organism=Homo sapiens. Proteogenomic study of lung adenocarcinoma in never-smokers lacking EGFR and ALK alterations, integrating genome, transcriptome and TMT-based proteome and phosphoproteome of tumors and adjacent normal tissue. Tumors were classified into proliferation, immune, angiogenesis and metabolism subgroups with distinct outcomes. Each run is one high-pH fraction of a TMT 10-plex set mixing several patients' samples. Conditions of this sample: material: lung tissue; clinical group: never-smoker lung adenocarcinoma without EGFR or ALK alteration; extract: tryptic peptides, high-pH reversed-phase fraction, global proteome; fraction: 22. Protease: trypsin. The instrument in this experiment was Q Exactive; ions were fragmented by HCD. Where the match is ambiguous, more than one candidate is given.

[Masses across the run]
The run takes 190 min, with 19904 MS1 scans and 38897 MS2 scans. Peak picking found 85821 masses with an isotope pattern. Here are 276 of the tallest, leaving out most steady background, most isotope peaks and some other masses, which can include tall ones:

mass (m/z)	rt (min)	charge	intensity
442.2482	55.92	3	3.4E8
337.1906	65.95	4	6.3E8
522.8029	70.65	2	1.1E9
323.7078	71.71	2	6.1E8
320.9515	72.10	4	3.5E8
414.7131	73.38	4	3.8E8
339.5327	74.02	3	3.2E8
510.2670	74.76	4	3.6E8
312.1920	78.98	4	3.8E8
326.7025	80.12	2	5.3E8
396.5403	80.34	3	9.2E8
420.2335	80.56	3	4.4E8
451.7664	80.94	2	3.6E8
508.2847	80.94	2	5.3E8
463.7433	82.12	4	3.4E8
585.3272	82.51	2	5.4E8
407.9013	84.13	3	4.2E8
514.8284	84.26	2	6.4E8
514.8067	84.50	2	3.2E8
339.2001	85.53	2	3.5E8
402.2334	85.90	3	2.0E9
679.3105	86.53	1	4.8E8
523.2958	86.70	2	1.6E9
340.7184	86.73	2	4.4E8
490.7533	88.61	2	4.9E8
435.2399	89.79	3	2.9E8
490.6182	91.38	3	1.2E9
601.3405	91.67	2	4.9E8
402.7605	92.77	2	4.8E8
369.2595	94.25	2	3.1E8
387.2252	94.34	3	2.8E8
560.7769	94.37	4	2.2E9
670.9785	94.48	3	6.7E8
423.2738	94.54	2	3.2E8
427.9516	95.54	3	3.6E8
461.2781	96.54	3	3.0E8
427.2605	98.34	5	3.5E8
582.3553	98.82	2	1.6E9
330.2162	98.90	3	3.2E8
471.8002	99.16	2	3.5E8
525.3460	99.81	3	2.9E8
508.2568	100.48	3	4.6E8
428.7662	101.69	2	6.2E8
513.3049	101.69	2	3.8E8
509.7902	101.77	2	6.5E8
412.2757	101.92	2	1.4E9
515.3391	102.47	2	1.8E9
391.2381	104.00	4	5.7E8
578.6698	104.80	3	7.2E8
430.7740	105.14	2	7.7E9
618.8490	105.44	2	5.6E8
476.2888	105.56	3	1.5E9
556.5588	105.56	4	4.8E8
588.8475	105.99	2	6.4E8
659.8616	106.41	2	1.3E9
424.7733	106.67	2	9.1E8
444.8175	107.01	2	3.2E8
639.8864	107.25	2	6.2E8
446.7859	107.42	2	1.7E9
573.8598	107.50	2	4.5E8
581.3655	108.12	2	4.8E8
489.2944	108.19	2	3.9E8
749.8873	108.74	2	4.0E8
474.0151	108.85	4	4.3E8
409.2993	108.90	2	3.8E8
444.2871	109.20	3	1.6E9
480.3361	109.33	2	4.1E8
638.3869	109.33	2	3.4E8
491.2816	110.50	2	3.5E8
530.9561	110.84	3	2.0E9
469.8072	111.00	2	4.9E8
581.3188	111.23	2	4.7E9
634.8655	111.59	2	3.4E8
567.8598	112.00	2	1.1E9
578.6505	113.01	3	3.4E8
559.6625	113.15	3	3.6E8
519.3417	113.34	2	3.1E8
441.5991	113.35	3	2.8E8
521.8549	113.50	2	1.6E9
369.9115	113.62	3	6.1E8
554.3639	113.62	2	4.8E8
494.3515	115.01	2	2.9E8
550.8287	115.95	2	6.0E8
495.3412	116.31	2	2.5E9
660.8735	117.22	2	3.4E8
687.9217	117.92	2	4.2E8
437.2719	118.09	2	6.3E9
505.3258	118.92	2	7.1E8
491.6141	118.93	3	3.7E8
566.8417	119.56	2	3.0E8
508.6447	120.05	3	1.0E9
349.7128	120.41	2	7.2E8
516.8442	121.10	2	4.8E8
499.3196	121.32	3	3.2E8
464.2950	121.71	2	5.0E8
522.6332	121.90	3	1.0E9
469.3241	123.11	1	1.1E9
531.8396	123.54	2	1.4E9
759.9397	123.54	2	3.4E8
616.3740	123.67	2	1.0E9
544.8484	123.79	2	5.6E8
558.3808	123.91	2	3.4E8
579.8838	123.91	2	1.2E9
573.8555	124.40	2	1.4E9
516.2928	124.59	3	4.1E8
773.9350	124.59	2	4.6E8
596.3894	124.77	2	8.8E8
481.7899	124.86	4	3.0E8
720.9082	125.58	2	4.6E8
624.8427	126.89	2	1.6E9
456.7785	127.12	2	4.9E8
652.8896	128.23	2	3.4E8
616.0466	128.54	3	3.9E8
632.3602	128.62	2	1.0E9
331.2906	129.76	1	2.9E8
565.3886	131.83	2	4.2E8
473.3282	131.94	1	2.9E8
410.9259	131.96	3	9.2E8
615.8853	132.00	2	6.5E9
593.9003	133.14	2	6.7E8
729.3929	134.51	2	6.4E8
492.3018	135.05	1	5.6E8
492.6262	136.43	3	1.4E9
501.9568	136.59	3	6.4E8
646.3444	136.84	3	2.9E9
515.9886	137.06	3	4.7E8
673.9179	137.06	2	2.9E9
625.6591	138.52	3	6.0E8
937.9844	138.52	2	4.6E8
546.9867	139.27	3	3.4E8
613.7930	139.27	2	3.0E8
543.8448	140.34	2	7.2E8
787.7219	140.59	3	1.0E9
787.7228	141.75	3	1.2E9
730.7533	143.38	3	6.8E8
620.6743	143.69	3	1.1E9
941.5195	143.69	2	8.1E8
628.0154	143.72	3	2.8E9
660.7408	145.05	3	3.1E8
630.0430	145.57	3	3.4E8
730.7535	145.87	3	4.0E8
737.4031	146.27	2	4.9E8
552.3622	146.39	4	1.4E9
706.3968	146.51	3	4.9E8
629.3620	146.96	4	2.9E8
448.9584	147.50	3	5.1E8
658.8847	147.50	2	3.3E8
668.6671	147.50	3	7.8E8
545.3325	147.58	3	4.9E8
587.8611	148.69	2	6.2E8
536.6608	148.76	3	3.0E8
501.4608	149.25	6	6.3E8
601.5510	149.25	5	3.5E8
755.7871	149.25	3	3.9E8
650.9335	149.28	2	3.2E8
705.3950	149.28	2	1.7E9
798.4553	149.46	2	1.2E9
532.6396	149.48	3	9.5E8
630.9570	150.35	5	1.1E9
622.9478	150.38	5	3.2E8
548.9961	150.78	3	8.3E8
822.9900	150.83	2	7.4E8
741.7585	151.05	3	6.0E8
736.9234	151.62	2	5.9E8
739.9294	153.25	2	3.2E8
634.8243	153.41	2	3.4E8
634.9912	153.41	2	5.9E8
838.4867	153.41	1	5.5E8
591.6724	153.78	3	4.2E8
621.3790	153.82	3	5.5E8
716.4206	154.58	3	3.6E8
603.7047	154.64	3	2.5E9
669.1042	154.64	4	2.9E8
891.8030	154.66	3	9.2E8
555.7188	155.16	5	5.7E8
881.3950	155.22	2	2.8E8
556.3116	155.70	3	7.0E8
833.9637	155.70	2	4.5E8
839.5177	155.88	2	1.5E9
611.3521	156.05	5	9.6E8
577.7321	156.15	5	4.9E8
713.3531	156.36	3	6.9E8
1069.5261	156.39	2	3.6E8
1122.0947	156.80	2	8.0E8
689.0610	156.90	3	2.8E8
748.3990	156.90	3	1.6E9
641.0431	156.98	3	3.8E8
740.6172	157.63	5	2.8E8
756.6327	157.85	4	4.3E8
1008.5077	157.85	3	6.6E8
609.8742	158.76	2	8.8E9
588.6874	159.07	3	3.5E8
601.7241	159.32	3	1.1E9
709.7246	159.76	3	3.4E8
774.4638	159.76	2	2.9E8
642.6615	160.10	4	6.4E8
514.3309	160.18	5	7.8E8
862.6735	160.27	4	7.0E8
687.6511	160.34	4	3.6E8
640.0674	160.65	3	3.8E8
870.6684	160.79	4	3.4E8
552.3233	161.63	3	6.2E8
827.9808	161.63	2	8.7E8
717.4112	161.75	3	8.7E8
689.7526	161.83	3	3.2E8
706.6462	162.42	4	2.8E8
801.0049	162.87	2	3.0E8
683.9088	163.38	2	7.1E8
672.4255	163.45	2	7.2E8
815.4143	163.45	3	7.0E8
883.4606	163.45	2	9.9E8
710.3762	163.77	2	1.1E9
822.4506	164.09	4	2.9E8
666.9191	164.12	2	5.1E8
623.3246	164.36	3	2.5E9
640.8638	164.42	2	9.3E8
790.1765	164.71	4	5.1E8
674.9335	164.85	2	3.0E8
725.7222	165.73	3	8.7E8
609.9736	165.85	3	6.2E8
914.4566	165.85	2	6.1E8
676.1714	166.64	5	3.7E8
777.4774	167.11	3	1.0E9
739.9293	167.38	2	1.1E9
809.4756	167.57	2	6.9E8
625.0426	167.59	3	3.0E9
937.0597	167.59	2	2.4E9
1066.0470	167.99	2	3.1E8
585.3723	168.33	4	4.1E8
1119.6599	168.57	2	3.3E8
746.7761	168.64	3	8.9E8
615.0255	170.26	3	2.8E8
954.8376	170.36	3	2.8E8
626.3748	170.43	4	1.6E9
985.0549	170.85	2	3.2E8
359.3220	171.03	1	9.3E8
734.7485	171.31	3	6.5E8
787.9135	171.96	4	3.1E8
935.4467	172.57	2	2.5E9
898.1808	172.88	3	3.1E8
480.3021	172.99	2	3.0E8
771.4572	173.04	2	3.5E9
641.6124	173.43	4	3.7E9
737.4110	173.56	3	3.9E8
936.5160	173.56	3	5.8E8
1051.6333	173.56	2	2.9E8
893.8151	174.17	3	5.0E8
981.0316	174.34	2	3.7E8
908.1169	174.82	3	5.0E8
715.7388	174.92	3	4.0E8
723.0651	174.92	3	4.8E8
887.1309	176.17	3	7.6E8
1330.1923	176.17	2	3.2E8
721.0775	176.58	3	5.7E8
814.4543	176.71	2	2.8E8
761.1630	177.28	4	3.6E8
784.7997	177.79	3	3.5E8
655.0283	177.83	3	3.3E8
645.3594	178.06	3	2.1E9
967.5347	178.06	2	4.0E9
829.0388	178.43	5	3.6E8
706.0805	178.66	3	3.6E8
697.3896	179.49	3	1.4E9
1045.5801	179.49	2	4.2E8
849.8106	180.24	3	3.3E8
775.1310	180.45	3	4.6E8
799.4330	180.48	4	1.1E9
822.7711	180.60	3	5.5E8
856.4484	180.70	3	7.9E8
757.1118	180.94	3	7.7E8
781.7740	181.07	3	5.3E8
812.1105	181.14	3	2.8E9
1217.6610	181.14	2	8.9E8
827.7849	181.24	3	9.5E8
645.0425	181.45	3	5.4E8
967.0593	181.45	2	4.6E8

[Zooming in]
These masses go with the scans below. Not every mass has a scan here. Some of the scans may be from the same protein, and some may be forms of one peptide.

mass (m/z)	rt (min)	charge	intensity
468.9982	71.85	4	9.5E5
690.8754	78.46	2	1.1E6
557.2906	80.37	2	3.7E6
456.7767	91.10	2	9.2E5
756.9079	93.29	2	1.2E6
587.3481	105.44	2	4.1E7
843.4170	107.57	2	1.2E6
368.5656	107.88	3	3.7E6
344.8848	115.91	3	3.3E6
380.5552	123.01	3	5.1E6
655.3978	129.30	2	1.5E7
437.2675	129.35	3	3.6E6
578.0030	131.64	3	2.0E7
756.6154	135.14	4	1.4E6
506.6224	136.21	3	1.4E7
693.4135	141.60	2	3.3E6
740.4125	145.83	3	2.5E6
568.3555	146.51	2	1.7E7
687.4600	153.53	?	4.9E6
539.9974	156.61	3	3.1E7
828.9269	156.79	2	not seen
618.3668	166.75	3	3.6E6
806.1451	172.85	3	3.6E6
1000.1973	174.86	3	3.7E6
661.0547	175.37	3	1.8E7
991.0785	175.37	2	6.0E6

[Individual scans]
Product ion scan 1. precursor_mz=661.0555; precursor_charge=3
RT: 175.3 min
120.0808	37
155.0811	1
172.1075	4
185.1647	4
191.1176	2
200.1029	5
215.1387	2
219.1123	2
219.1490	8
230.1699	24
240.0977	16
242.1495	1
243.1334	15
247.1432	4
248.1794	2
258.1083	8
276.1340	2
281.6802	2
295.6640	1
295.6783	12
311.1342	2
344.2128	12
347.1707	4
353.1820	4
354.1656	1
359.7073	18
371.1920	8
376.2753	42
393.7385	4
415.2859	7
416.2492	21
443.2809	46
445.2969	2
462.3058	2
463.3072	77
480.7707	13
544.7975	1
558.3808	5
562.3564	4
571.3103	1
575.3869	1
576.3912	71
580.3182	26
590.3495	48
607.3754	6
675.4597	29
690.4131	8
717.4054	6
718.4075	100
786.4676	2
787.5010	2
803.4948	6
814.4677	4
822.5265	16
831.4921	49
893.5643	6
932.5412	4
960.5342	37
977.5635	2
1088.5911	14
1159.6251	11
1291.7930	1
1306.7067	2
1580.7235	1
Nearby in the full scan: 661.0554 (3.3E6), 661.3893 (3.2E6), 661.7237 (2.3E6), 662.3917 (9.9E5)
Proposed sequence: [+229.1629]-NVFQLEQAFVLSK[+229.1629] [confident]
Source protein: Alpha-N-acetylglucosaminidase (NAGLU, P54802)
Peak annotations: 120.08 immonium F, 172.11 int(QA-28), 191.12 int(AF-28), 200.10 int(QA), 215.14 int(LE-28), 219.11 int(AF), 219.15 int(VF-28), 230.17 tag ion, 240.10 int(EQ-18), 242.15 int(QL), 243.13 int(LE), 247.14 int(VF), 258.11 int(EQ), 276.13 int(FQ), 344.21 b1, 347.17 int(QAF), 353.18 int(QLE-18), 371.19 int(QLE), 376.28 y1, 415.29 a2, 443.28 b2, 445.30 y2-18, 463.31 y2, 558.38 y3-18, 562.36 a3, 576.39 y3, 590.35 b3, 675.46 y4, 690.41 a4, 718.41 b4, 803.49 a5, 814.47 b5-17, 822.53 y5, 831.49 b5, 893.56 y6, 932.54 a6, 960.53 b6, 1088.59 b7, 1159.63 b8, 1306.71 b9

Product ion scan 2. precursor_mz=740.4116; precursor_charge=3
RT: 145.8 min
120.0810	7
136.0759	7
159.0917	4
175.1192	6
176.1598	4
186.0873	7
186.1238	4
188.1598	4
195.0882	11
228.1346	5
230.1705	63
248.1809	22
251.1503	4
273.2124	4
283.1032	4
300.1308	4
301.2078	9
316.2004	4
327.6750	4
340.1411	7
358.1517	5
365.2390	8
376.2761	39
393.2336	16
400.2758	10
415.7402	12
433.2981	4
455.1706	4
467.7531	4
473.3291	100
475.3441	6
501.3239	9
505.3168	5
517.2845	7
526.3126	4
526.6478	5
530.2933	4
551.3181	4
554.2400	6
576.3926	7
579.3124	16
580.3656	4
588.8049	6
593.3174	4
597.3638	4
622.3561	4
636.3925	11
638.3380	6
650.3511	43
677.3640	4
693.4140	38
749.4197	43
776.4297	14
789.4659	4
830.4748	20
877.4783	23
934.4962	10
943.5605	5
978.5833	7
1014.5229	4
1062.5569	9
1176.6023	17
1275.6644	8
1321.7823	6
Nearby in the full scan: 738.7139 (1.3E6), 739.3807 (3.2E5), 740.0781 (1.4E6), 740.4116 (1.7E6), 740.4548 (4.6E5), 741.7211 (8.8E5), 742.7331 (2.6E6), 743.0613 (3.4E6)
Proposed sequence: [+229.1629]-YWAVQGQNVLHGYPK[+229.1629] at M+1 [confident]
Source protein: Interstitial collagenase (MMP1, P03956)
Peak annotations: 136.08 immonium Y, 159.09 immonium W, 186.09 int(QG), 195.09 int(HG), 228.13 int(VQ), 230.17 tag ion, 251.15 int(LH), 300.13 int(GQN), 358.15 int(HGY), 365.24 a1, 376.28 y1, 393.23 b1, 415.74 y5^2, 473.33 y2, 551.32 a2, 579.31 b2, 622.36 a3, 636.39 y3, 650.35 b3, 693.41 y4, 749.42 b4, 776.43 y12-17^2, 830.47 y5, 877.48 b5, 934.50 b6, 943.56 y6, 1062.56 b7, 1176.60 b8, 1275.66 b9

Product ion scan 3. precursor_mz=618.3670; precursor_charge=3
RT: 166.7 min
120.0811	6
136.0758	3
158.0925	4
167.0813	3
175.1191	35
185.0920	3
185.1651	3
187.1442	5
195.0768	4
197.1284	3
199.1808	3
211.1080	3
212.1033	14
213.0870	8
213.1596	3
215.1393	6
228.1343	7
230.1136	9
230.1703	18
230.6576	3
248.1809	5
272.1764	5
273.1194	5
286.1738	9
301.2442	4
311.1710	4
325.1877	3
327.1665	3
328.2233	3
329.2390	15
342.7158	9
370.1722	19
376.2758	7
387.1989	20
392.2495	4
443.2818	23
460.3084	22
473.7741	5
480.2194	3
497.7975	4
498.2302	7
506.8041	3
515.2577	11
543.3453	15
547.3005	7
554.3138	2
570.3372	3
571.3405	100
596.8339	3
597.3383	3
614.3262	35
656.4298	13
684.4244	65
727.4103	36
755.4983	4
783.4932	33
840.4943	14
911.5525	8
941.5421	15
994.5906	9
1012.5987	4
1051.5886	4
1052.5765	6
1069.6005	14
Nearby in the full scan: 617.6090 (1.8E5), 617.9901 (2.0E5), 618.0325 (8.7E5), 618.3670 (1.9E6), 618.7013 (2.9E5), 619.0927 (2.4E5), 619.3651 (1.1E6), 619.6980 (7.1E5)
Proposed sequence: [+229.1629]-VNQLVQTLIVQPDR at M+1 [confident]
Source protein: Rho GTPase-activating protein 4 (ARHGAP4, P98171)
Peak annotations: 158.09 y1-17, 175.12 y1, 185.09 int(PD-28), 185.17 int(LV-28), 187.14 int(TL-28), 197.13 int(TL-18), 212.10 int(QT-18), 213.09 int(PD), 213.16 int(LV), 215.14 int(TL), 228.13 int(VQ), 230.11 int(QT), 230.17 tag ion, 273.12 y2-17, 301.24 a1, 325.19 int(VQP), 328.22 int(TLI), 329.24 b1, 370.17 y3-17, 387.20 y3, 443.28 b2, 498.23 y4-17, 515.26 y4, 543.35 a3, 554.31 b3-17, 571.34 b3, 614.33 y5, 656.43 a4, 684.42 b4, 727.41 y6, 755.50 a5, 783.49 b5, 840.49 y7, 911.55 b6, 941.54 y8, 994.59 b7-18, 1012.60 b7, 1051.59 y9-18, 1052.58 y9-17, 1069.60 y9

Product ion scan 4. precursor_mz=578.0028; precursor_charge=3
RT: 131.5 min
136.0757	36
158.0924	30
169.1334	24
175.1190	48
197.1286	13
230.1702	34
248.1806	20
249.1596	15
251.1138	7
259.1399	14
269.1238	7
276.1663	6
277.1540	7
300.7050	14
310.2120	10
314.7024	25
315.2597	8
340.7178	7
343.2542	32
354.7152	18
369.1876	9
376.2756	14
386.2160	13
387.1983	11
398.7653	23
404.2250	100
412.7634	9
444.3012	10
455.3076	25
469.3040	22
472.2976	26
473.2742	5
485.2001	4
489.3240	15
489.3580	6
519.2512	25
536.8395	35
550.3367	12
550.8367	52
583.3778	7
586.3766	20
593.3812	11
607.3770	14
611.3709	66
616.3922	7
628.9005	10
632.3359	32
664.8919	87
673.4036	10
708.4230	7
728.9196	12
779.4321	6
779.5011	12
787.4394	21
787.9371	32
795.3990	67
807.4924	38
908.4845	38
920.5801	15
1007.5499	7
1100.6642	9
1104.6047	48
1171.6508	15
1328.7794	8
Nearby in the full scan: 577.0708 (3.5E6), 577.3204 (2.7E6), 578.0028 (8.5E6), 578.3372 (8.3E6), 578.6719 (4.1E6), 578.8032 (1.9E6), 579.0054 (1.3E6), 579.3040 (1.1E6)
Proposed sequence: [+229.1629]-LERPVIYIDQTR [confident]
Source protein: Amine oxidase [flavin-containing] B (MAOB, P27338)
Peak annotations: 136.08 immonium Y, 158.09 y1-17, 169.13 int(PV-28), 175.12 y1, 197.13 int(PV), 230.17 tag ion, 249.16 int(IY-28), 259.14 y2-17, 276.17 y2, 277.15 int(IY), 310.21 int(PVI), 314.70 b3^2, 315.26 a1, 343.25 b1, 354.72 b4-17^2, 386.22 y3-18, 387.20 y3-17, 404.23 y3, 412.76 b5^2, 444.30 a2, 469.30 b6^2, 472.30 b2, 473.27 int(PVIY), 519.25 y4, 550.84 b7^2, 607.38 b8^2, 611.37 b3-17, 632.34 y5, 664.89 b9^2, 708.42 b4-17, 728.92 b10^2, 795.40 y6, 807.49 b5-17, 908.48 y7, 920.58 b6-17, 1007.55 y8, 1100.66 b7, 1104.60 y9, 1328.78 b9

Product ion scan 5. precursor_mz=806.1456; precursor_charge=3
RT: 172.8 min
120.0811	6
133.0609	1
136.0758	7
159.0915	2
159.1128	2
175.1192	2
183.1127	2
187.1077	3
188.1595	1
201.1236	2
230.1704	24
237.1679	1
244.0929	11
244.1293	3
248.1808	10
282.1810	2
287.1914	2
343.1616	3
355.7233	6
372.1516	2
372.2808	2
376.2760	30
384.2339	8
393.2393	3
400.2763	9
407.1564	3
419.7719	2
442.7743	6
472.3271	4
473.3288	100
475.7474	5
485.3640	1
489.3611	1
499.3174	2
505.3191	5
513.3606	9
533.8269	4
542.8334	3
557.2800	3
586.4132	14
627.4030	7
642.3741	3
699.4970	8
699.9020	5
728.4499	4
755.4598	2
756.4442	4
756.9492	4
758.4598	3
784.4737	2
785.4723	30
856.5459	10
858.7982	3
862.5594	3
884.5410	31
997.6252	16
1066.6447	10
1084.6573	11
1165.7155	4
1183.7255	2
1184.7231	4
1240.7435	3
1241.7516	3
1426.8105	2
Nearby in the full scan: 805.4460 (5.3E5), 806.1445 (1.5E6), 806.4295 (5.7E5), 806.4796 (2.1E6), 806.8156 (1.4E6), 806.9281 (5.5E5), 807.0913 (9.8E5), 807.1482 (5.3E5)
Proposed sequence: [+229.1629]-GLINTGVLSVGADQYLLPK[+229.1629] [confident]
Source protein: Lysine-specific histone demethylase 2 (KDM1B, Q8NB78)
Peak annotations: 136.08 immonium Y, 159.11 int(SV-28), 183.11 int(LS-18), 187.11 int(SV), 201.12 int(LS), 230.17 tag ion, 237.17 y2^2, 244.09 int(DQ), 244.13 int(SVG), 287.19 b1, 343.16 int(VGAD), 372.15 int(GADQ), 372.28 a2, 376.28 y1, 400.28 b2, 407.16 int(DQY), 473.33 y2, 485.36 a3, 513.36 b3, 586.41 y3, 627.40 b4, 699.50 y4, 728.45 b5, 785.47 b6, 856.55 a7, 862.56 y5, 884.54 b7, 997.63 b8, 1066.64 b9-18, 1084.66 b9, 1165.72 b10-18, 1183.73 b10, 1240.74 b11, 1241.75 b11 isotope, 1426.81 b13

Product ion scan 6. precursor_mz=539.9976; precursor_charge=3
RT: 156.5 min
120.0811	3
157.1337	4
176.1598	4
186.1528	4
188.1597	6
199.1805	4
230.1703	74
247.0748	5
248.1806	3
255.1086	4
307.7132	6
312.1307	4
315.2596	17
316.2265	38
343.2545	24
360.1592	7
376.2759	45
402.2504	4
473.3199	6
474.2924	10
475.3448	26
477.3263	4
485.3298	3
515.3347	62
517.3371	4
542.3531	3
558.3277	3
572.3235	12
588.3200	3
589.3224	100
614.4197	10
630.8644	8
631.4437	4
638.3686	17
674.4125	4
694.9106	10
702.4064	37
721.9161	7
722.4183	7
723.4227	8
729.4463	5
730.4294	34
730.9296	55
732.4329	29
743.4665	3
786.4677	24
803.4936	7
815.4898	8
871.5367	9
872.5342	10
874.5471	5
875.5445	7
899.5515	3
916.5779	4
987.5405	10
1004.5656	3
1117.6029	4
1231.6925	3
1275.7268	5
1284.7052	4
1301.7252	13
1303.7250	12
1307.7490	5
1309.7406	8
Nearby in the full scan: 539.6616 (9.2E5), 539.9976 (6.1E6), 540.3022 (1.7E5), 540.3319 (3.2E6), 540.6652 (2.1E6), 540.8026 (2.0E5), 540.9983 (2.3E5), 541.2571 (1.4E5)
Proposed sequence: [+229.1629]-IMDLLGDRVK[+229.1629] [confident]
Source protein: Amine oxidase [flavin-containing] B (MAOB, P27338)
Peak annotations: 230.17 tag ion, 247.07 int(MD), 307.71 y3-17^2, 315.26 a1, 316.23 y3^2, 343.25 b1, 360.16 int(MDL), 376.28 y1, 402.25 y5^2, 474.29 b2, 475.34 y2, 515.33 y7^2, 572.32 b8^2, 589.32 b3, 614.42 y3-17, 631.44 y3, 638.37 y9^2, 674.41 a4, 702.41 b4, 729.45 y4-17, 786.47 y5-17, 803.49 y5, 815.49 b5, 899.55 y6-17, 916.58 y6, 987.54 b7, 1275.73 y9

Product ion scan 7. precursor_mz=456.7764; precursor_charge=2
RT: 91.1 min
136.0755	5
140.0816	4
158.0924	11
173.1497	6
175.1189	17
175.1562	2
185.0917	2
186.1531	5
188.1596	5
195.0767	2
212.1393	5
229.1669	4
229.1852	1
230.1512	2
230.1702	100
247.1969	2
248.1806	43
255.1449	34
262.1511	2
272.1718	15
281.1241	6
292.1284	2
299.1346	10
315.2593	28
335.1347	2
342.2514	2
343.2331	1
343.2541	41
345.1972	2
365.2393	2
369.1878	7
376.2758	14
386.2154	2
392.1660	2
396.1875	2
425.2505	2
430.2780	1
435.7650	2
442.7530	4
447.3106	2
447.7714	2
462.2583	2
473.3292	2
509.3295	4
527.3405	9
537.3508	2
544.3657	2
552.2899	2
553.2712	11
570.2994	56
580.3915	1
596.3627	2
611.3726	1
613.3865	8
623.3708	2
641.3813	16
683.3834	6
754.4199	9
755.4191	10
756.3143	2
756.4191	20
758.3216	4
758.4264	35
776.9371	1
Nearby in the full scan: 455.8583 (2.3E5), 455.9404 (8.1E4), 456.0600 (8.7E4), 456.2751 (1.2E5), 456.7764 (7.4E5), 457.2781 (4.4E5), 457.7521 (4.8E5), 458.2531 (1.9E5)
Proposed sequence: unassigned

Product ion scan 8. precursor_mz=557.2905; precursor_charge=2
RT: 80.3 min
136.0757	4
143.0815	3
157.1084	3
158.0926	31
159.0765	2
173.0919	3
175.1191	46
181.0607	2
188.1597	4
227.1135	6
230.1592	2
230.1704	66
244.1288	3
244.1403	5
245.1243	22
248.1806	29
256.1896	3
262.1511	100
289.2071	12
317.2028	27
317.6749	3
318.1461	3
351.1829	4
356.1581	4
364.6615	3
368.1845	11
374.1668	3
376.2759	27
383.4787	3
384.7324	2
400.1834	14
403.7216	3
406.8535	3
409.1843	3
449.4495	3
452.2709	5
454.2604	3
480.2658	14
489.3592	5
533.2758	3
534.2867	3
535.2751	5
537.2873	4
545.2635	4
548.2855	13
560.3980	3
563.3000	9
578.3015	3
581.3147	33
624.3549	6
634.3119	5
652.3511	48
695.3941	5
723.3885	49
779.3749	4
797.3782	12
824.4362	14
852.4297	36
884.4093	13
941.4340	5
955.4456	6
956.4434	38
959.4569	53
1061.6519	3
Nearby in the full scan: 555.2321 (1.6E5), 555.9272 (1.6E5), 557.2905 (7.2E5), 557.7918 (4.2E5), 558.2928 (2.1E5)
Proposed sequence: [+229.1629]-SYTAAESR [confident]
Source protein: Rho GTPase-activating protein 4 (ARHGAP4, P98171)
Peak annotations: 136.08 immonium Y, 143.08 int(AA), 157.11 y1-18, 158.09 y1-17, 173.09 int(TA), 175.12 y1, 230.17 tag ion, 244.13 int(TAA), 244.14 y2-18, 245.12 y2-17, 262.15 y2, 289.21 a1, 317.20 b1, 374.17 y3-17, 452.27 a2, 480.27 b2, 548.29 prec-18^2, 563.30 b3-18, 581.31 b3, 624.35 a4, 634.31 y6, 652.35 b4, 695.39 a5, 723.39 b5, 779.37 y7-18, 797.38 y7, 824.44 a6, 852.43 b6

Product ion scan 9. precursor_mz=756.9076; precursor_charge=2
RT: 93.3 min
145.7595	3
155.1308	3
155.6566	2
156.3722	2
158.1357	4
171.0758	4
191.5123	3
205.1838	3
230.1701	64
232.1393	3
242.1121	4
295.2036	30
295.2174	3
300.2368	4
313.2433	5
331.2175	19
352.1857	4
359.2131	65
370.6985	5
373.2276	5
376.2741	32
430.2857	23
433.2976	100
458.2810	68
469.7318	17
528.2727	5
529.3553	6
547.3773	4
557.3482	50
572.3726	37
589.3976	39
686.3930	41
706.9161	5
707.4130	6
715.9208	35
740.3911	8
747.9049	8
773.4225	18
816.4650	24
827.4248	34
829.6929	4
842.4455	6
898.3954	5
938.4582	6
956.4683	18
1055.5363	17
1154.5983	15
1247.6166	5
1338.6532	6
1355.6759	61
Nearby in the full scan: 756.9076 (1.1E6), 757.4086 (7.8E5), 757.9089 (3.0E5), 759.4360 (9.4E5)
Proposed sequence: [+229.1629]-EVVESC[+47.9847]RGK[+229.1629] [probable]
Source protein: UDP-glucose 6-dehydrogenase (UGDH, O60701)
Peak annotations: 230.17 tag ion, 331.22 a1, 359.21 b1, 370.70 y4^2, 376.27 y1, 430.29 a2, 433.30 y2, 458.28 b2, 469.73 y6-18^2, 528.27 y7^2, 529.36 a3, 557.35 b3, 572.37 y3-17, 589.40 y3, 686.39 b4, 740.39 y4, 747.90 prec-18^2, 773.42 b5, 827.42 y5, 938.46 y6-18, 956.47 y6, 1055.54 y7, 1154.60 y8

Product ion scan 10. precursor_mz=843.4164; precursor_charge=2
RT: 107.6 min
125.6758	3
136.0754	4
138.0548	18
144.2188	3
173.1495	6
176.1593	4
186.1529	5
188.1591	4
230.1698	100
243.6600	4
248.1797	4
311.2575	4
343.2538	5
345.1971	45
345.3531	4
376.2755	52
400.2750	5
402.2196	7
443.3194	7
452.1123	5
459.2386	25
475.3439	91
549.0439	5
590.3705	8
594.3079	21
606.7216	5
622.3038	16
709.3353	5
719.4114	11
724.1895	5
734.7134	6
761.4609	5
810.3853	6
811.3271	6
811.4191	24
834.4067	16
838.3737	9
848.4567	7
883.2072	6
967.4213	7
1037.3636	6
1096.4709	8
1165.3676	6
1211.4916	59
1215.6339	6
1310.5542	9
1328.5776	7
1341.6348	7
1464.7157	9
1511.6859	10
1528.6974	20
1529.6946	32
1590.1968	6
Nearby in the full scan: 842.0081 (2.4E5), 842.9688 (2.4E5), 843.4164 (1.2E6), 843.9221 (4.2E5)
Proposed sequence: [+229.1629]-DGGYSEEEDVK[+229.1629] [confident]
Source protein: Ras and Rab interactor 2 (RIN2, Q8WYP3)
Peak annotations: 136.08 immonium Y, 230.17 tag ion, 345.20 b1, 376.28 y1, 402.22 b2, 459.24 b3, 475.34 y2, 590.37 y3, 594.31 a4, 622.30 b4, 709.34 b5, 719.41 y4, 810.39 a6, 834.41 prec-18^2, 838.37 b6, 848.46 y5, 967.42 b7, 1096.47 b8, 1211.49 b9, 1310.55 b10, 1341.63 y10

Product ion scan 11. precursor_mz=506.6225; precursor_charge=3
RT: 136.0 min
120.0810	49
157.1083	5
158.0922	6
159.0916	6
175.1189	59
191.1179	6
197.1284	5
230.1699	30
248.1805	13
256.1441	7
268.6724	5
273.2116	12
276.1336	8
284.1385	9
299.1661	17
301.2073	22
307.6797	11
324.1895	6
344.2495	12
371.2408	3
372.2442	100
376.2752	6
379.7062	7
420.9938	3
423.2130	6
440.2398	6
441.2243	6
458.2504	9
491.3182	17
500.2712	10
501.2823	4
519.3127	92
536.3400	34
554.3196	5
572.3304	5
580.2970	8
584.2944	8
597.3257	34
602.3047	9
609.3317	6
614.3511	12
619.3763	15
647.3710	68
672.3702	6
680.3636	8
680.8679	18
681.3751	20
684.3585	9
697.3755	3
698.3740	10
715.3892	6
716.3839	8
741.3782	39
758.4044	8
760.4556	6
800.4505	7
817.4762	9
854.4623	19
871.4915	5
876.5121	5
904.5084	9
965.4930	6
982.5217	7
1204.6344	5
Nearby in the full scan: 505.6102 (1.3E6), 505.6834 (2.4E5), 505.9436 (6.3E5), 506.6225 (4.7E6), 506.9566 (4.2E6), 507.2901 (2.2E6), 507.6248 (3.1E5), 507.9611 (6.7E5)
Proposed sequence: [+229.1629]-AAFQLGSPWRR [confident]
Source protein: Aldehyde dehydrogenase, mitochondrial (ALDH2, P05091)
Peak annotations: 120.08 immonium F, 157.11 y1-18, 158.09 y1-17, 159.09 immonium W, 175.12 y1, 230.17 tag ion, 256.14 int(PW-28), 273.21 a1, 276.13 int(FQ), 284.14 int(PW), 299.17 y4-17^2, 301.21 b1, 307.68 y4^2, 344.25 a2, 372.24 b2, 379.71 y6^2, 440.24 int(PWR), 491.32 a3, 519.31 b3, 597.33 y4-17, 609.33 y10^2, 614.35 y4, 619.38 a4, 647.37 b4, 672.37 b10^2, 684.36 y5-17, 741.38 y6-17, 758.40 y6, 760.46 b5, 800.45 b6-17, 817.48 b6, 854.46 y7-17, 871.49 y7, 876.51 a7, 904.51 b7, 982.52 y8-17

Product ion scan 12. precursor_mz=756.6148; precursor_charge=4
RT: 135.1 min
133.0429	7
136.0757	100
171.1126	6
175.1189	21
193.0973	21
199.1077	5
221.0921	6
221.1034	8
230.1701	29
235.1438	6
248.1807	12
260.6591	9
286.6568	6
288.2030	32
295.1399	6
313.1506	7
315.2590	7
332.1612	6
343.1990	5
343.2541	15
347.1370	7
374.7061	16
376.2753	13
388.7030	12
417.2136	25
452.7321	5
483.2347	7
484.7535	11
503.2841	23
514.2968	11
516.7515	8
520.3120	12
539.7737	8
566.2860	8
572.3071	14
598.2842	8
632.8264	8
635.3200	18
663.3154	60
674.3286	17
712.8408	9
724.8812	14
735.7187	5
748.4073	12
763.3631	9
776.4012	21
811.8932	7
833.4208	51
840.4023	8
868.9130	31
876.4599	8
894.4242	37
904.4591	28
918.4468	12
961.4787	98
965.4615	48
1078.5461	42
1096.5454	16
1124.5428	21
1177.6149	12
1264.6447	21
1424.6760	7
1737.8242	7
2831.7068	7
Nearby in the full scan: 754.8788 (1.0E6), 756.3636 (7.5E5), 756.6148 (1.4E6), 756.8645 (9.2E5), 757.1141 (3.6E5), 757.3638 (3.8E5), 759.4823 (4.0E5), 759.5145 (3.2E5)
Proposed sequence: [+229.1629]-IC[+57.0215]C[+57.0215]IGAGYVGGPTC[+57.0215]SVIAHM[+15.9949]C[+57.0215]PEIR [confident]
Source protein: UDP-glucose 6-dehydrogenase (UGDH, O60701)
Peak annotations: 133.04 immonium C(cam), 136.08 immonium Y, 171.11 int(IG), 175.12 y1, 193.10 int(GY-28), 199.11 int(PT), 221.09 int(GY), 230.17 tag ion, 288.20 y2, 313.15 int(GGPT), 315.26 a1, 343.25 b1, 347.14 int(C[+57.0215]SV), 503.28 b2, 514.30 y4, 635.32 a3, 663.32 b3, 674.33 y5, 748.41 a4, 776.40 b4, 833.42 b5, 876.46 a6, 894.42 y7-64, 904.46 b6, 961.48 b7, 965.46 y8-64, 1078.55 y9-64, 1096.55 a8, 1124.54 b8, 1177.61 y10-64, 1264.64 y11-64, 1424.68 y12-64

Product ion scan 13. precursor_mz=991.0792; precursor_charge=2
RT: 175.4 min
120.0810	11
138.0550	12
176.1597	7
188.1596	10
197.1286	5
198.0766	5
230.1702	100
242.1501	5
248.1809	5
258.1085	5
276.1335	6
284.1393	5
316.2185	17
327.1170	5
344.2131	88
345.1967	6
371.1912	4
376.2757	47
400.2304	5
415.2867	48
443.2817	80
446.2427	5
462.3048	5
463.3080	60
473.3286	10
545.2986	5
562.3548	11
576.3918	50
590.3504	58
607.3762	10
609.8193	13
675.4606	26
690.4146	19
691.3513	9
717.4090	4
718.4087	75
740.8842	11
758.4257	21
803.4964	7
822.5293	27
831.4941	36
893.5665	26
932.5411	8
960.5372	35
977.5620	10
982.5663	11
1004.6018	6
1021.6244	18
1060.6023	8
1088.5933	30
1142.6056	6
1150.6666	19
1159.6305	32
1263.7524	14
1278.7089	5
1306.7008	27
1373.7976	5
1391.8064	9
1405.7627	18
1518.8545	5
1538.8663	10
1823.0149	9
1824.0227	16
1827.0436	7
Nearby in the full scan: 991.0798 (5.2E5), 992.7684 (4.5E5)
Same neutral mass as scan 1, at another charge and at about the same time. The peaks in common include scan 1's b8, b9, y1, y2, y3, y4, y5 and y6.
Proposed sequence: [+229.1629]-NVFQLEQAFVLSK[+229.1629] [confident]
Source protein: Alpha-N-acetylglucosaminidase (NAGLU, P54802)
Peak annotations: 120.08 immonium F, 230.17 tag ion, 242.15 int(QL), 258.11 int(EQ), 276.13 int(FQ), 316.22 a1, 344.21 b1, 371.19 int(QLE), 376.28 y1, 415.29 a2, 443.28 b2, 446.24 int(QAFV), 463.31 y2, 562.35 a3, 576.39 y3, 590.35 b3, 675.46 y4, 690.41 a4, 718.41 b4, 803.50 a5, 822.53 y5, 831.49 b5, 893.57 y6, 932.54 a6, 960.54 b6, 982.57 prec-17^2, 1004.60 y7-17, 1021.62 y7, 1060.60 a7, 1088.59 b7, 1142.61 b8-17, 1150.67 y8, 1159.63 b8, 1263.75 y9, 1278.71 a9, 1306.70 b9, 1373.80 y10-18, 1391.81 y10, 1405.76 b10, 1518.85 b11, 1538.87 y11

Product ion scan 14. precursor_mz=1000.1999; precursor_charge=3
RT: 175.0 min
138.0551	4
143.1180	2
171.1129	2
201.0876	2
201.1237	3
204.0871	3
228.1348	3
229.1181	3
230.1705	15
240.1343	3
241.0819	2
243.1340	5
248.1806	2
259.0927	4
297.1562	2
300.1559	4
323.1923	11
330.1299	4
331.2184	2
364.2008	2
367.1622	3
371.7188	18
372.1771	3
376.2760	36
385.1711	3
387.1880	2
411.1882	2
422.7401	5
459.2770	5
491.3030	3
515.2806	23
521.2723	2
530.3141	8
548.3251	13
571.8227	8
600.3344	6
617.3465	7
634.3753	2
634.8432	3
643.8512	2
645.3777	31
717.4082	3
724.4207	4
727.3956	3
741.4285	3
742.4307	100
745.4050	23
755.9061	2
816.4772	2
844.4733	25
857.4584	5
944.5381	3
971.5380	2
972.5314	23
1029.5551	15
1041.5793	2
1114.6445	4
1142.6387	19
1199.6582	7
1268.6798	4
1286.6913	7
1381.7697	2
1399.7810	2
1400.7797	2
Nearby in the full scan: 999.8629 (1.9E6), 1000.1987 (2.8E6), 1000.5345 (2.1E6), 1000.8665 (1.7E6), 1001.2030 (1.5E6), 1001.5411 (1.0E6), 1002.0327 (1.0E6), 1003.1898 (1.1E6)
Proposed sequence: [+229.1629]-TQASQVQGLGSLEEAVEALDPPGDK[+229.1629] at M+1 [confident]
Source protein: Rho GTPase-activating protein 4 (ARHGAP4, P98171)
Peak annotations: 143.12 int(GL-28), 171.11 int(GL), 201.09 int(EA), 201.12 int(SL), 228.13 int(QV), 229.12 int(VE), 230.17 tag ion, 241.08 int(EE-18), 243.13 int(LE), 259.09 int(EE), 300.16 int(EAV), 323.19 y4^2, 330.13 int(EEA), 331.22 b1, 367.16 int(DPPG), 371.72 y5^2, 372.18 int(LEE), 376.28 y1, 387.19 int(GSLE), 459.28 b2, 491.30 y2, 530.31 b3, 548.33 y3, 617.35 b4, 645.38 y4, 717.41 a5, 724.42 y5-18, 727.40 b5-18, 742.43 y5, 745.41 b5, 816.48 a6, 844.47 b6, 857.46 y6, 944.54 a7, 972.53 b7, 1029.56 b8, 1041.58 y8, 1114.64 a9, 1142.64 b9, 1199.66 b10, 1268.68 b11-18, 1286.69 b11, 1381.77 b12-18, 1399.78 b12, 1400.78 b12 isotope

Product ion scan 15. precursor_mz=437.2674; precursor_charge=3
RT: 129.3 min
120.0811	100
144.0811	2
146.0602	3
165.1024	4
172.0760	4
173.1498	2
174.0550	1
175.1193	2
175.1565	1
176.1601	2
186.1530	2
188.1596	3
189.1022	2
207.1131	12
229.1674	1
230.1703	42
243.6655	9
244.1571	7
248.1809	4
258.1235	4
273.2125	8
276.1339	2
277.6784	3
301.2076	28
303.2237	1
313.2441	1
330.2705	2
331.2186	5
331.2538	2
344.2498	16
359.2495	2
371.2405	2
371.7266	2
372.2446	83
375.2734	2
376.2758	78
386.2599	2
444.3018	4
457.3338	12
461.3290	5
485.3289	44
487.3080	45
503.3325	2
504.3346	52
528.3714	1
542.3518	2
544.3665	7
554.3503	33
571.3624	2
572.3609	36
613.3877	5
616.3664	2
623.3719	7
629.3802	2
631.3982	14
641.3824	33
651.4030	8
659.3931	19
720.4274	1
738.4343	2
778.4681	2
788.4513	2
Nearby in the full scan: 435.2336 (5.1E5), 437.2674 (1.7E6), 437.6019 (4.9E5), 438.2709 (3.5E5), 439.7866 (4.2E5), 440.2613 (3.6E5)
Proposed sequence: [+229.1629]-AALSSFQK[+229.1629] [confident]
Source protein: COP9 signalosome complex subunit 2 (COPS2, P61201)
Peak annotations: 120.08 immonium F, 230.17 tag ion, 244.16 y2-17^2, 273.21 a1, 276.13 int(FQ), 301.21 b1, 344.25 a2, 359.25 y1-17, 372.24 b2, 376.28 y1, 457.33 a3, 485.33 b3, 487.31 y2-17, 504.33 y2, 544.37 a4, 554.35 b4-18, 572.36 b4, 631.40 a5, 641.38 b5-18, 651.40 y3, 659.39 b5, 720.43 y4-18, 738.43 y4, 788.45 b6-18

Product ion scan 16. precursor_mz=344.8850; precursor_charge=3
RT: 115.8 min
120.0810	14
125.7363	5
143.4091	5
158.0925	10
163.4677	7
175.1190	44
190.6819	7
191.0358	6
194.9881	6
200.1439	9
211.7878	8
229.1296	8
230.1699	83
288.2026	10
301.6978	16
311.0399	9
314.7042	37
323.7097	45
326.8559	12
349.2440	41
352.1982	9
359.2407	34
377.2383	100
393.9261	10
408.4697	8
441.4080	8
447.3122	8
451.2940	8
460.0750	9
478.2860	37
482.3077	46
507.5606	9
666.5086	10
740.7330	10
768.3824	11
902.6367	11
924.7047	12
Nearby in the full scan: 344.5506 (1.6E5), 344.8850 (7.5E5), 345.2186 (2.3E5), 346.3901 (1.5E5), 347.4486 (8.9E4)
Proposed sequence: no peptide assigned

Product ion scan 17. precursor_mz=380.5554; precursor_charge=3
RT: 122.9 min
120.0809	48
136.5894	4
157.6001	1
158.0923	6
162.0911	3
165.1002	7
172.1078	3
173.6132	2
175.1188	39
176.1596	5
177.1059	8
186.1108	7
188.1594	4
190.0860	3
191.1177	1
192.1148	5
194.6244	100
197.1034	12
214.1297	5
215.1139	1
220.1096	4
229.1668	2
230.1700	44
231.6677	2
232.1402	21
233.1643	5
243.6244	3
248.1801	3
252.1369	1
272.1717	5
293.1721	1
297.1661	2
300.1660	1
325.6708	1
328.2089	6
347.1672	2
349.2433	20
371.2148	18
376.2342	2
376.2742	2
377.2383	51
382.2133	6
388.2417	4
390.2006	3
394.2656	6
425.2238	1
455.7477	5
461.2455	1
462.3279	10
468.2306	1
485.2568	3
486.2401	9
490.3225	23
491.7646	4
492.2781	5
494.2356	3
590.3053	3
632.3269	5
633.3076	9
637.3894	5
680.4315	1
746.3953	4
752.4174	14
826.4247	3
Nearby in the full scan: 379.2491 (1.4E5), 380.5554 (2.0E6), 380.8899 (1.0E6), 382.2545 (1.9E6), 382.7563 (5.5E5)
Proposed sequence: [+229.1629]-FIFDGRR [confident]
Source protein: UDP-glucose 6-dehydrogenase (UGDH, O60701)
Peak annotations: 120.08 immonium F, 157.60 y2-17^2, 158.09 y1-17, 175.12 y1, 186.11 y3-17^2, 194.62 y3^2, 214.13 int(GR), 230.17 tag ion, 243.62 y4-17^2, 252.14 y4^2, 325.67 y5^2, 349.24 a1, 371.21 y3-17, 377.24 b1, 382.21 y6^2, 388.24 y3, 462.33 a2, 485.26 y4-18, 486.24 y4-17, 490.32 b2, 632.33 y5-18, 633.31 y5-17, 637.39 b3, 746.40 y6-17, 752.42 b4

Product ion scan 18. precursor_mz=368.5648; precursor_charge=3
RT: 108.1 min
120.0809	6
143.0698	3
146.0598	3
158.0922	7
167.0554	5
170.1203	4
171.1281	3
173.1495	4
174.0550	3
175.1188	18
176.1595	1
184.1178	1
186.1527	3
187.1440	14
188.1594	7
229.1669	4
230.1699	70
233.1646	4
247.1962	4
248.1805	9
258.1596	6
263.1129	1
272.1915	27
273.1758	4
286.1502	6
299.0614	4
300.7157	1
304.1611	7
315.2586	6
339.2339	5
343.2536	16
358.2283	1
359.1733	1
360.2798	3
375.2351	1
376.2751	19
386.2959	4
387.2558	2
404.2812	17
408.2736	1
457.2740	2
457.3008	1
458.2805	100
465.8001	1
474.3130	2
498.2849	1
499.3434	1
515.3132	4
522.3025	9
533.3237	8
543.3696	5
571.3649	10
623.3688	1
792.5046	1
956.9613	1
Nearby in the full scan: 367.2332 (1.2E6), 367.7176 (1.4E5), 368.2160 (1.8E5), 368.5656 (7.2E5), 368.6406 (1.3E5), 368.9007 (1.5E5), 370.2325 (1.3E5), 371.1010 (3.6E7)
Proposed sequence: not identified

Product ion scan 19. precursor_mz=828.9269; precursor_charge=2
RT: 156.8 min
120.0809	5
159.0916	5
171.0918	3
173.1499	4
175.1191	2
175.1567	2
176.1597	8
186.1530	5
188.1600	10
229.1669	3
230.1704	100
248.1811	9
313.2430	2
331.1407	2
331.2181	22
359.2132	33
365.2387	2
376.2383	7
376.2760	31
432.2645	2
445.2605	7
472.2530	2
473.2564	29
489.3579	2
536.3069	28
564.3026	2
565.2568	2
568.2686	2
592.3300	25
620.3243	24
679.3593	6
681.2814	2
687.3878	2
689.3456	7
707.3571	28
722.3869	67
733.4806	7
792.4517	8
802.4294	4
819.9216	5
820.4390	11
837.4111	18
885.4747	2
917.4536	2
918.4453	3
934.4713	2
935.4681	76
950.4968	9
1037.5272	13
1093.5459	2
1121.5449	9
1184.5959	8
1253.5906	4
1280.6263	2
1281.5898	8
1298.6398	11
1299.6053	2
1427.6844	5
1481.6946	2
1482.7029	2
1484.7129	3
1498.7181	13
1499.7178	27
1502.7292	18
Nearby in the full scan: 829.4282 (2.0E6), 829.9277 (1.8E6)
Proposed sequence: [+229.1629]-ENFSLDWC[+57.0215]K[+229.1629] [confident]
Source protein: Thymidylate kinase (DTYMK, P23919)
Peak annotations: 120.08 immonium F, 159.09 immonium W, 230.17 tag ion, 331.22 a1, 359.21 b1, 376.28 y1, 445.26 a2, 473.26 b2, 536.31 y2, 592.33 a3, 620.32 b3, 679.36 a4, 689.35 b4-18, 707.36 b4, 722.39 y3, 802.43 b5-18, 819.92 prec-18^2, 820.44 b5, 837.41 y4, 917.45 b6-18, 918.45 b6-17, 935.47 b6, 950.50 y5, 1037.53 y6, 1093.55 a7, 1121.54 b7, 1184.60 y7, 1280.63 y8-18, 1298.64 y8

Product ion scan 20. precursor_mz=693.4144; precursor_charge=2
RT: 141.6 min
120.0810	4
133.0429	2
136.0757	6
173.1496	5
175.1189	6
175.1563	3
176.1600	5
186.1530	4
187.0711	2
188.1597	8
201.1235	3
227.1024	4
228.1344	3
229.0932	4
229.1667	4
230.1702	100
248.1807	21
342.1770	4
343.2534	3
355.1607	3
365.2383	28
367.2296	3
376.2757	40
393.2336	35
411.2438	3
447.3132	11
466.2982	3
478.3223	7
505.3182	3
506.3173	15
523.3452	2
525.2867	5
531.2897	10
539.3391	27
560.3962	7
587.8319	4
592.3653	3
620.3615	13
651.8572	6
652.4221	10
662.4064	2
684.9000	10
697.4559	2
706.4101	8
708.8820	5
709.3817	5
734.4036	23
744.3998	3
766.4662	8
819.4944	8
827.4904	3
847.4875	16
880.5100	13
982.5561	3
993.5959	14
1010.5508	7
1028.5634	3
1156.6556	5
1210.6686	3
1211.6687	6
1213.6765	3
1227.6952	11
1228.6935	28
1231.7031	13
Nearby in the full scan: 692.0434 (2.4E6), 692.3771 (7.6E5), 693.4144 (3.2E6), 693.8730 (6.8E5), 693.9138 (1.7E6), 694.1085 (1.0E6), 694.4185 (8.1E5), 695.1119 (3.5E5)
Proposed sequence: [+229.1629]-YLNNLYK[+229.1629] [confident]
Source protein: Lymphocyte antigen 75 (LY75, O60449)
Peak annotations: 136.08 immonium Y, 228.13 int(LN), 229.09 int(NN), 230.17 tag ion, 342.18 int(LNN), 365.24 a1, 376.28 y1, 393.23 b1, 478.32 a2, 506.32 b2, 539.34 y2, 592.37 a3, 620.36 b3, 652.42 y3, 684.90 prec-17^2, 706.41 a4, 734.40 b4, 766.47 y4, 819.49 a5, 847.49 b5, 880.51 y5, 982.56 a6, 993.60 y6, 1010.55 b6

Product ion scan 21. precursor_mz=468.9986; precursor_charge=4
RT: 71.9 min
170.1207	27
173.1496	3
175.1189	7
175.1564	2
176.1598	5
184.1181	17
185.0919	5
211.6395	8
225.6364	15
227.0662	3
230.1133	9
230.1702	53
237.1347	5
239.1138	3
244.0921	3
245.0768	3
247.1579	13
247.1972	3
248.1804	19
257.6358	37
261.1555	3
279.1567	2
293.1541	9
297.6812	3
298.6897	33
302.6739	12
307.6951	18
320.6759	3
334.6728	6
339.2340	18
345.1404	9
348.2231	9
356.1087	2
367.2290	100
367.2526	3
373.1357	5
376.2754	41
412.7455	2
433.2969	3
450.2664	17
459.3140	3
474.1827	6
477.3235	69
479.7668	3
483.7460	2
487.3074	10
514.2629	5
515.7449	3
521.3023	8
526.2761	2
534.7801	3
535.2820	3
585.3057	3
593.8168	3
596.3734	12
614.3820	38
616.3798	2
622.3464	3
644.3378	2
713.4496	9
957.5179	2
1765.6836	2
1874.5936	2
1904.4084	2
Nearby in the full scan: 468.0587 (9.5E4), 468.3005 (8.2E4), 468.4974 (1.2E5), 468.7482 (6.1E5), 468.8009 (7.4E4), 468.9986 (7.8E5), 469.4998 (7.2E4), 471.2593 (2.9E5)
Proposed sequence: [+229.1629]-HM[+15.9949]ATTQDEVHTK[+229.1629] at M+1 [confident]
Source protein: Lymphocyte antigen 75 (LY75, O60449)
Peak annotations: 184.12 b1^2, 227.07 int(DE-18), 230.11 int(TQ), 230.17 tag ion, 237.13 int(VH), 239.11 int(HT), 244.09 int(QD), 245.08 int(DE), 257.64 b2^2, 293.15 b3^2, 298.69 y3-18^2, 307.70 y3^2, 334.67 b4-18^2, 339.23 a1, 345.14 int(TQD), 348.22 y4-18^2, 367.23 b1, 373.14 int(QDE), 376.28 y1, 412.75 y5-18^2, 450.27 b2-64, 459.31 y2-18, 474.18 int(TQDE), 477.32 y2, 514.26 b2, 515.74 b7^2, 521.30 b3-64, 534.78 y7-17^2, 535.28 y7-17^2 isotope, 585.31 b3, 593.82 y8^2, 596.37 y3-18, 614.38 y3, 622.35 b4-64, 644.34 y9^2, 713.45 y4, 957.52 y6

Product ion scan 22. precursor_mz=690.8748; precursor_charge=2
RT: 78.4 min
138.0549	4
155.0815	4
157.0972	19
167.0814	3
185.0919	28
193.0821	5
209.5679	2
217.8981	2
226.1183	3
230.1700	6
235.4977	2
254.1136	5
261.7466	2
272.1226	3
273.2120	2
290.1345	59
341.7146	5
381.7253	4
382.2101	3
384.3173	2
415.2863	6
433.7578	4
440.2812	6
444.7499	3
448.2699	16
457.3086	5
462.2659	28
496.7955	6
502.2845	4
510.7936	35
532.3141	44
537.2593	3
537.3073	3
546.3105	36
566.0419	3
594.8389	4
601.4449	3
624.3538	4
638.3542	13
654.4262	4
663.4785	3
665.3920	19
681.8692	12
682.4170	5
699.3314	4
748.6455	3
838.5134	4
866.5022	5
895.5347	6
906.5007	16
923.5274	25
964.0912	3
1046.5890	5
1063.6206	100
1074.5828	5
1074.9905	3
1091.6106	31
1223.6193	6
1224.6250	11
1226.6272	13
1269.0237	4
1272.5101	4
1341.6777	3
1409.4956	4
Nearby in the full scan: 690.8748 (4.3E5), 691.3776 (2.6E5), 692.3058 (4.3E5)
Proposed sequence: [+229.1629]-ARPQPSGPAPSS [confident]
Source protein: Non-structural maintenance of chromosomes element 3 homolog (NSMCE3, Q96MG7)
Peak annotations: 155.08 int(GP), 157.10 int(PS-28), 167.08 int(PS-18), 185.09 int(PS), 193.08 y2, 226.12 int(PQ), 230.17 tag ion, 272.12 y3-18, 273.21 a1, 290.13 y3, 433.76 b6^2, 440.28 b2-17, 457.31 b2, 462.27 b7^2, 502.28 b8-17^2, 510.79 b8^2, 537.31 b9-18^2, 546.31 b9^2, 594.84 b10^2, 638.35 b11^2, 654.43 a4, 665.39 b4-17, 681.87 prec-18^2, 682.42 b4, 699.33 y8, 838.51 a6, 866.50 b6, 895.53 a7, 906.50 b7-17, 923.53 b7, 1063.62 a9, 1074.58 b9-17, 1091.61 b9

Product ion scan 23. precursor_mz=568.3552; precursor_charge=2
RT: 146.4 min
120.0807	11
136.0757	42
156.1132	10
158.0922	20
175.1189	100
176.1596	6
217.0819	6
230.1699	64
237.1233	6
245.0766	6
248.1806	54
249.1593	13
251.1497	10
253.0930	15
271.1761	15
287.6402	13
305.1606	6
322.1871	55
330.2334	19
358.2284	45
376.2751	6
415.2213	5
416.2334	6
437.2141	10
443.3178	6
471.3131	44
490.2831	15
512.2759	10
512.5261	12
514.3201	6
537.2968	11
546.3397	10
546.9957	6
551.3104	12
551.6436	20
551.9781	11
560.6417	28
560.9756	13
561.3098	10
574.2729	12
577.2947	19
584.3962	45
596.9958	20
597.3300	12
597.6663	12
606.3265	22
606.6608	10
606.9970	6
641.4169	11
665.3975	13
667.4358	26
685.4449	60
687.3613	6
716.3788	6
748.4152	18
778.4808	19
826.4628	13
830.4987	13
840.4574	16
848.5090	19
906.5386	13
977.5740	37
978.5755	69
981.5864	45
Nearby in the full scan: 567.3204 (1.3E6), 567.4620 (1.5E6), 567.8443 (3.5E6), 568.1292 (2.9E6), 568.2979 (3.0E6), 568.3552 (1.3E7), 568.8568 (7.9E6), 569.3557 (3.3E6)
Proposed sequence: [+229.1629]-QLLTYIR [confident]
Source protein: COP9 signalosome complex subunit 2 (COPS2, P61201)
Peak annotations: 136.08 immonium Y, 158.09 y1-17, 175.12 y1, 230.17 tag ion, 271.18 y2-17, 330.23 a1, 358.23 b1, 443.32 a2, 471.31 b2, 584.40 b3, 665.40 y5, 667.44 b4-18, 685.44 b4, 778.48 y6, 830.50 b5-18, 848.51 b5

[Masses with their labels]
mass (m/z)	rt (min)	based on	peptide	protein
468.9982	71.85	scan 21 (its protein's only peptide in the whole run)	[+229.1629]-HM[+15.9949]ATTQDEVHTK[+229.1629] at M+1	LY75 (rests on one peptide)
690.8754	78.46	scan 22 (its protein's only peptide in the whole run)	[+229.1629]-ARPQPSGPAPSS	NSMCE3 (rests on one peptide)
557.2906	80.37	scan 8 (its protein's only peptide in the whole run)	[+229.1629]-SYTAAESR	ARHGAP4 (rests on one peptide)
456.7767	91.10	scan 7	not assigned	-
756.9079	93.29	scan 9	[+229.1629]-EVVESC[+47.9847]RGK[+229.1629]	UGDH
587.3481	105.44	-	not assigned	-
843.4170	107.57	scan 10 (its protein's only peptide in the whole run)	[+229.1629]-DGGYSEEEDVK[+229.1629]	RIN2 (rests on one peptide)
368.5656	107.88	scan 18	not assigned	-
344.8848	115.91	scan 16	not assigned	-
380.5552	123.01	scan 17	[+229.1629]-FIFDGRR	UGDH
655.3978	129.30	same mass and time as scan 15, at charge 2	[+229.1629]-AALSSFQK[+229.1629]	COPS2
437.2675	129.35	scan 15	[+229.1629]-AALSSFQK[+229.1629]	COPS2
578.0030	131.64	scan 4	[+229.1629]-LERPVIYIDQTR	MAOB
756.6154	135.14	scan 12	[+229.1629]-IC[+57.0215]C[+57.0215]IGAGYVGGPTC[+57.0215]SVIAHM[+15.9949]C[+57.0215]PEIR	UGDH
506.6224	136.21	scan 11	[+229.1629]-AAFQLGSPWRR	ALDH2
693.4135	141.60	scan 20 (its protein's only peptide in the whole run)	[+229.1629]-YLNNLYK[+229.1629]	LY75 (rests on one peptide)
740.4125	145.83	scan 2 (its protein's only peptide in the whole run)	[+229.1629]-YWAVQGQNVLHGYPK[+229.1629] at M+1	MMP1 (rests on one peptide)
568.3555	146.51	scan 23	[+229.1629]-QLLTYIR	COPS2
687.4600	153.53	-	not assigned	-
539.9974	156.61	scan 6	[+229.1629]-IMDLLGDRVK[+229.1629]	MAOB
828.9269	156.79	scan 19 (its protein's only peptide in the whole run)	[+229.1629]-ENFSLDWC[+57.0215]K[+229.1629]	DTYMK (rests on one peptide)
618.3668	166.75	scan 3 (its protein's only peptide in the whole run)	[+229.1629]-VNQLVQTLIVQPDR at M+1	ARHGAP4 (rests on one peptide)
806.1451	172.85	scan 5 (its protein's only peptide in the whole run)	[+229.1629]-GLINTGVLSVGADQYLLPK[+229.1629]	KDM1B (rests on one peptide)
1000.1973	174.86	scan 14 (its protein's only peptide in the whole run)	[+229.1629]-TQASQVQGLGSLEEAVEALDPPGDK[+229.1629] at M+1	ARHGAP4 (rests on one peptide)
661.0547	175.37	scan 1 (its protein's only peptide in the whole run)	[+229.1629]-NVFQLEQAFVLSK[+229.1629]	NAGLU (rests on one peptide)
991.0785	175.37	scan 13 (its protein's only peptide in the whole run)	[+229.1629]-NVFQLEQAFVLSK[+229.1629]	NAGLU (rests on one peptide)

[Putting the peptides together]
- Scans 3, 8 and 14: 3 peptides of Rho GTPase-activating protein 4 (ARHGAP4, P98171). These scans cover residues 286-318 and 680-693 of its 946 residues.
- Scans 4 and 6: 2 peptides of Amine oxidase [flavin-containing] B (MAOB, P27338). These scans cover residues 221-242 of its 520 residues.
- Scans 9, 12 and 17: 3 peptides of UDP-glucose 6-dehydrogenase (UGDH, O60701). These scans cover residues 7-31, 59-67 and 437-443 of its 494 residues.
- Scans 15 and 23: 2 peptides of COP9 signalosome complex subunit 2 (COPS2, P61201). These scans cover residues 49-56 and 94-100 of its 443 residues.
- Scans 20 and 21: 2 peptides of Lymphocyte antigen 75 (LY75, O60449). These scans cover residues 1110-1116 and 1265-1276 of its 1722 residues.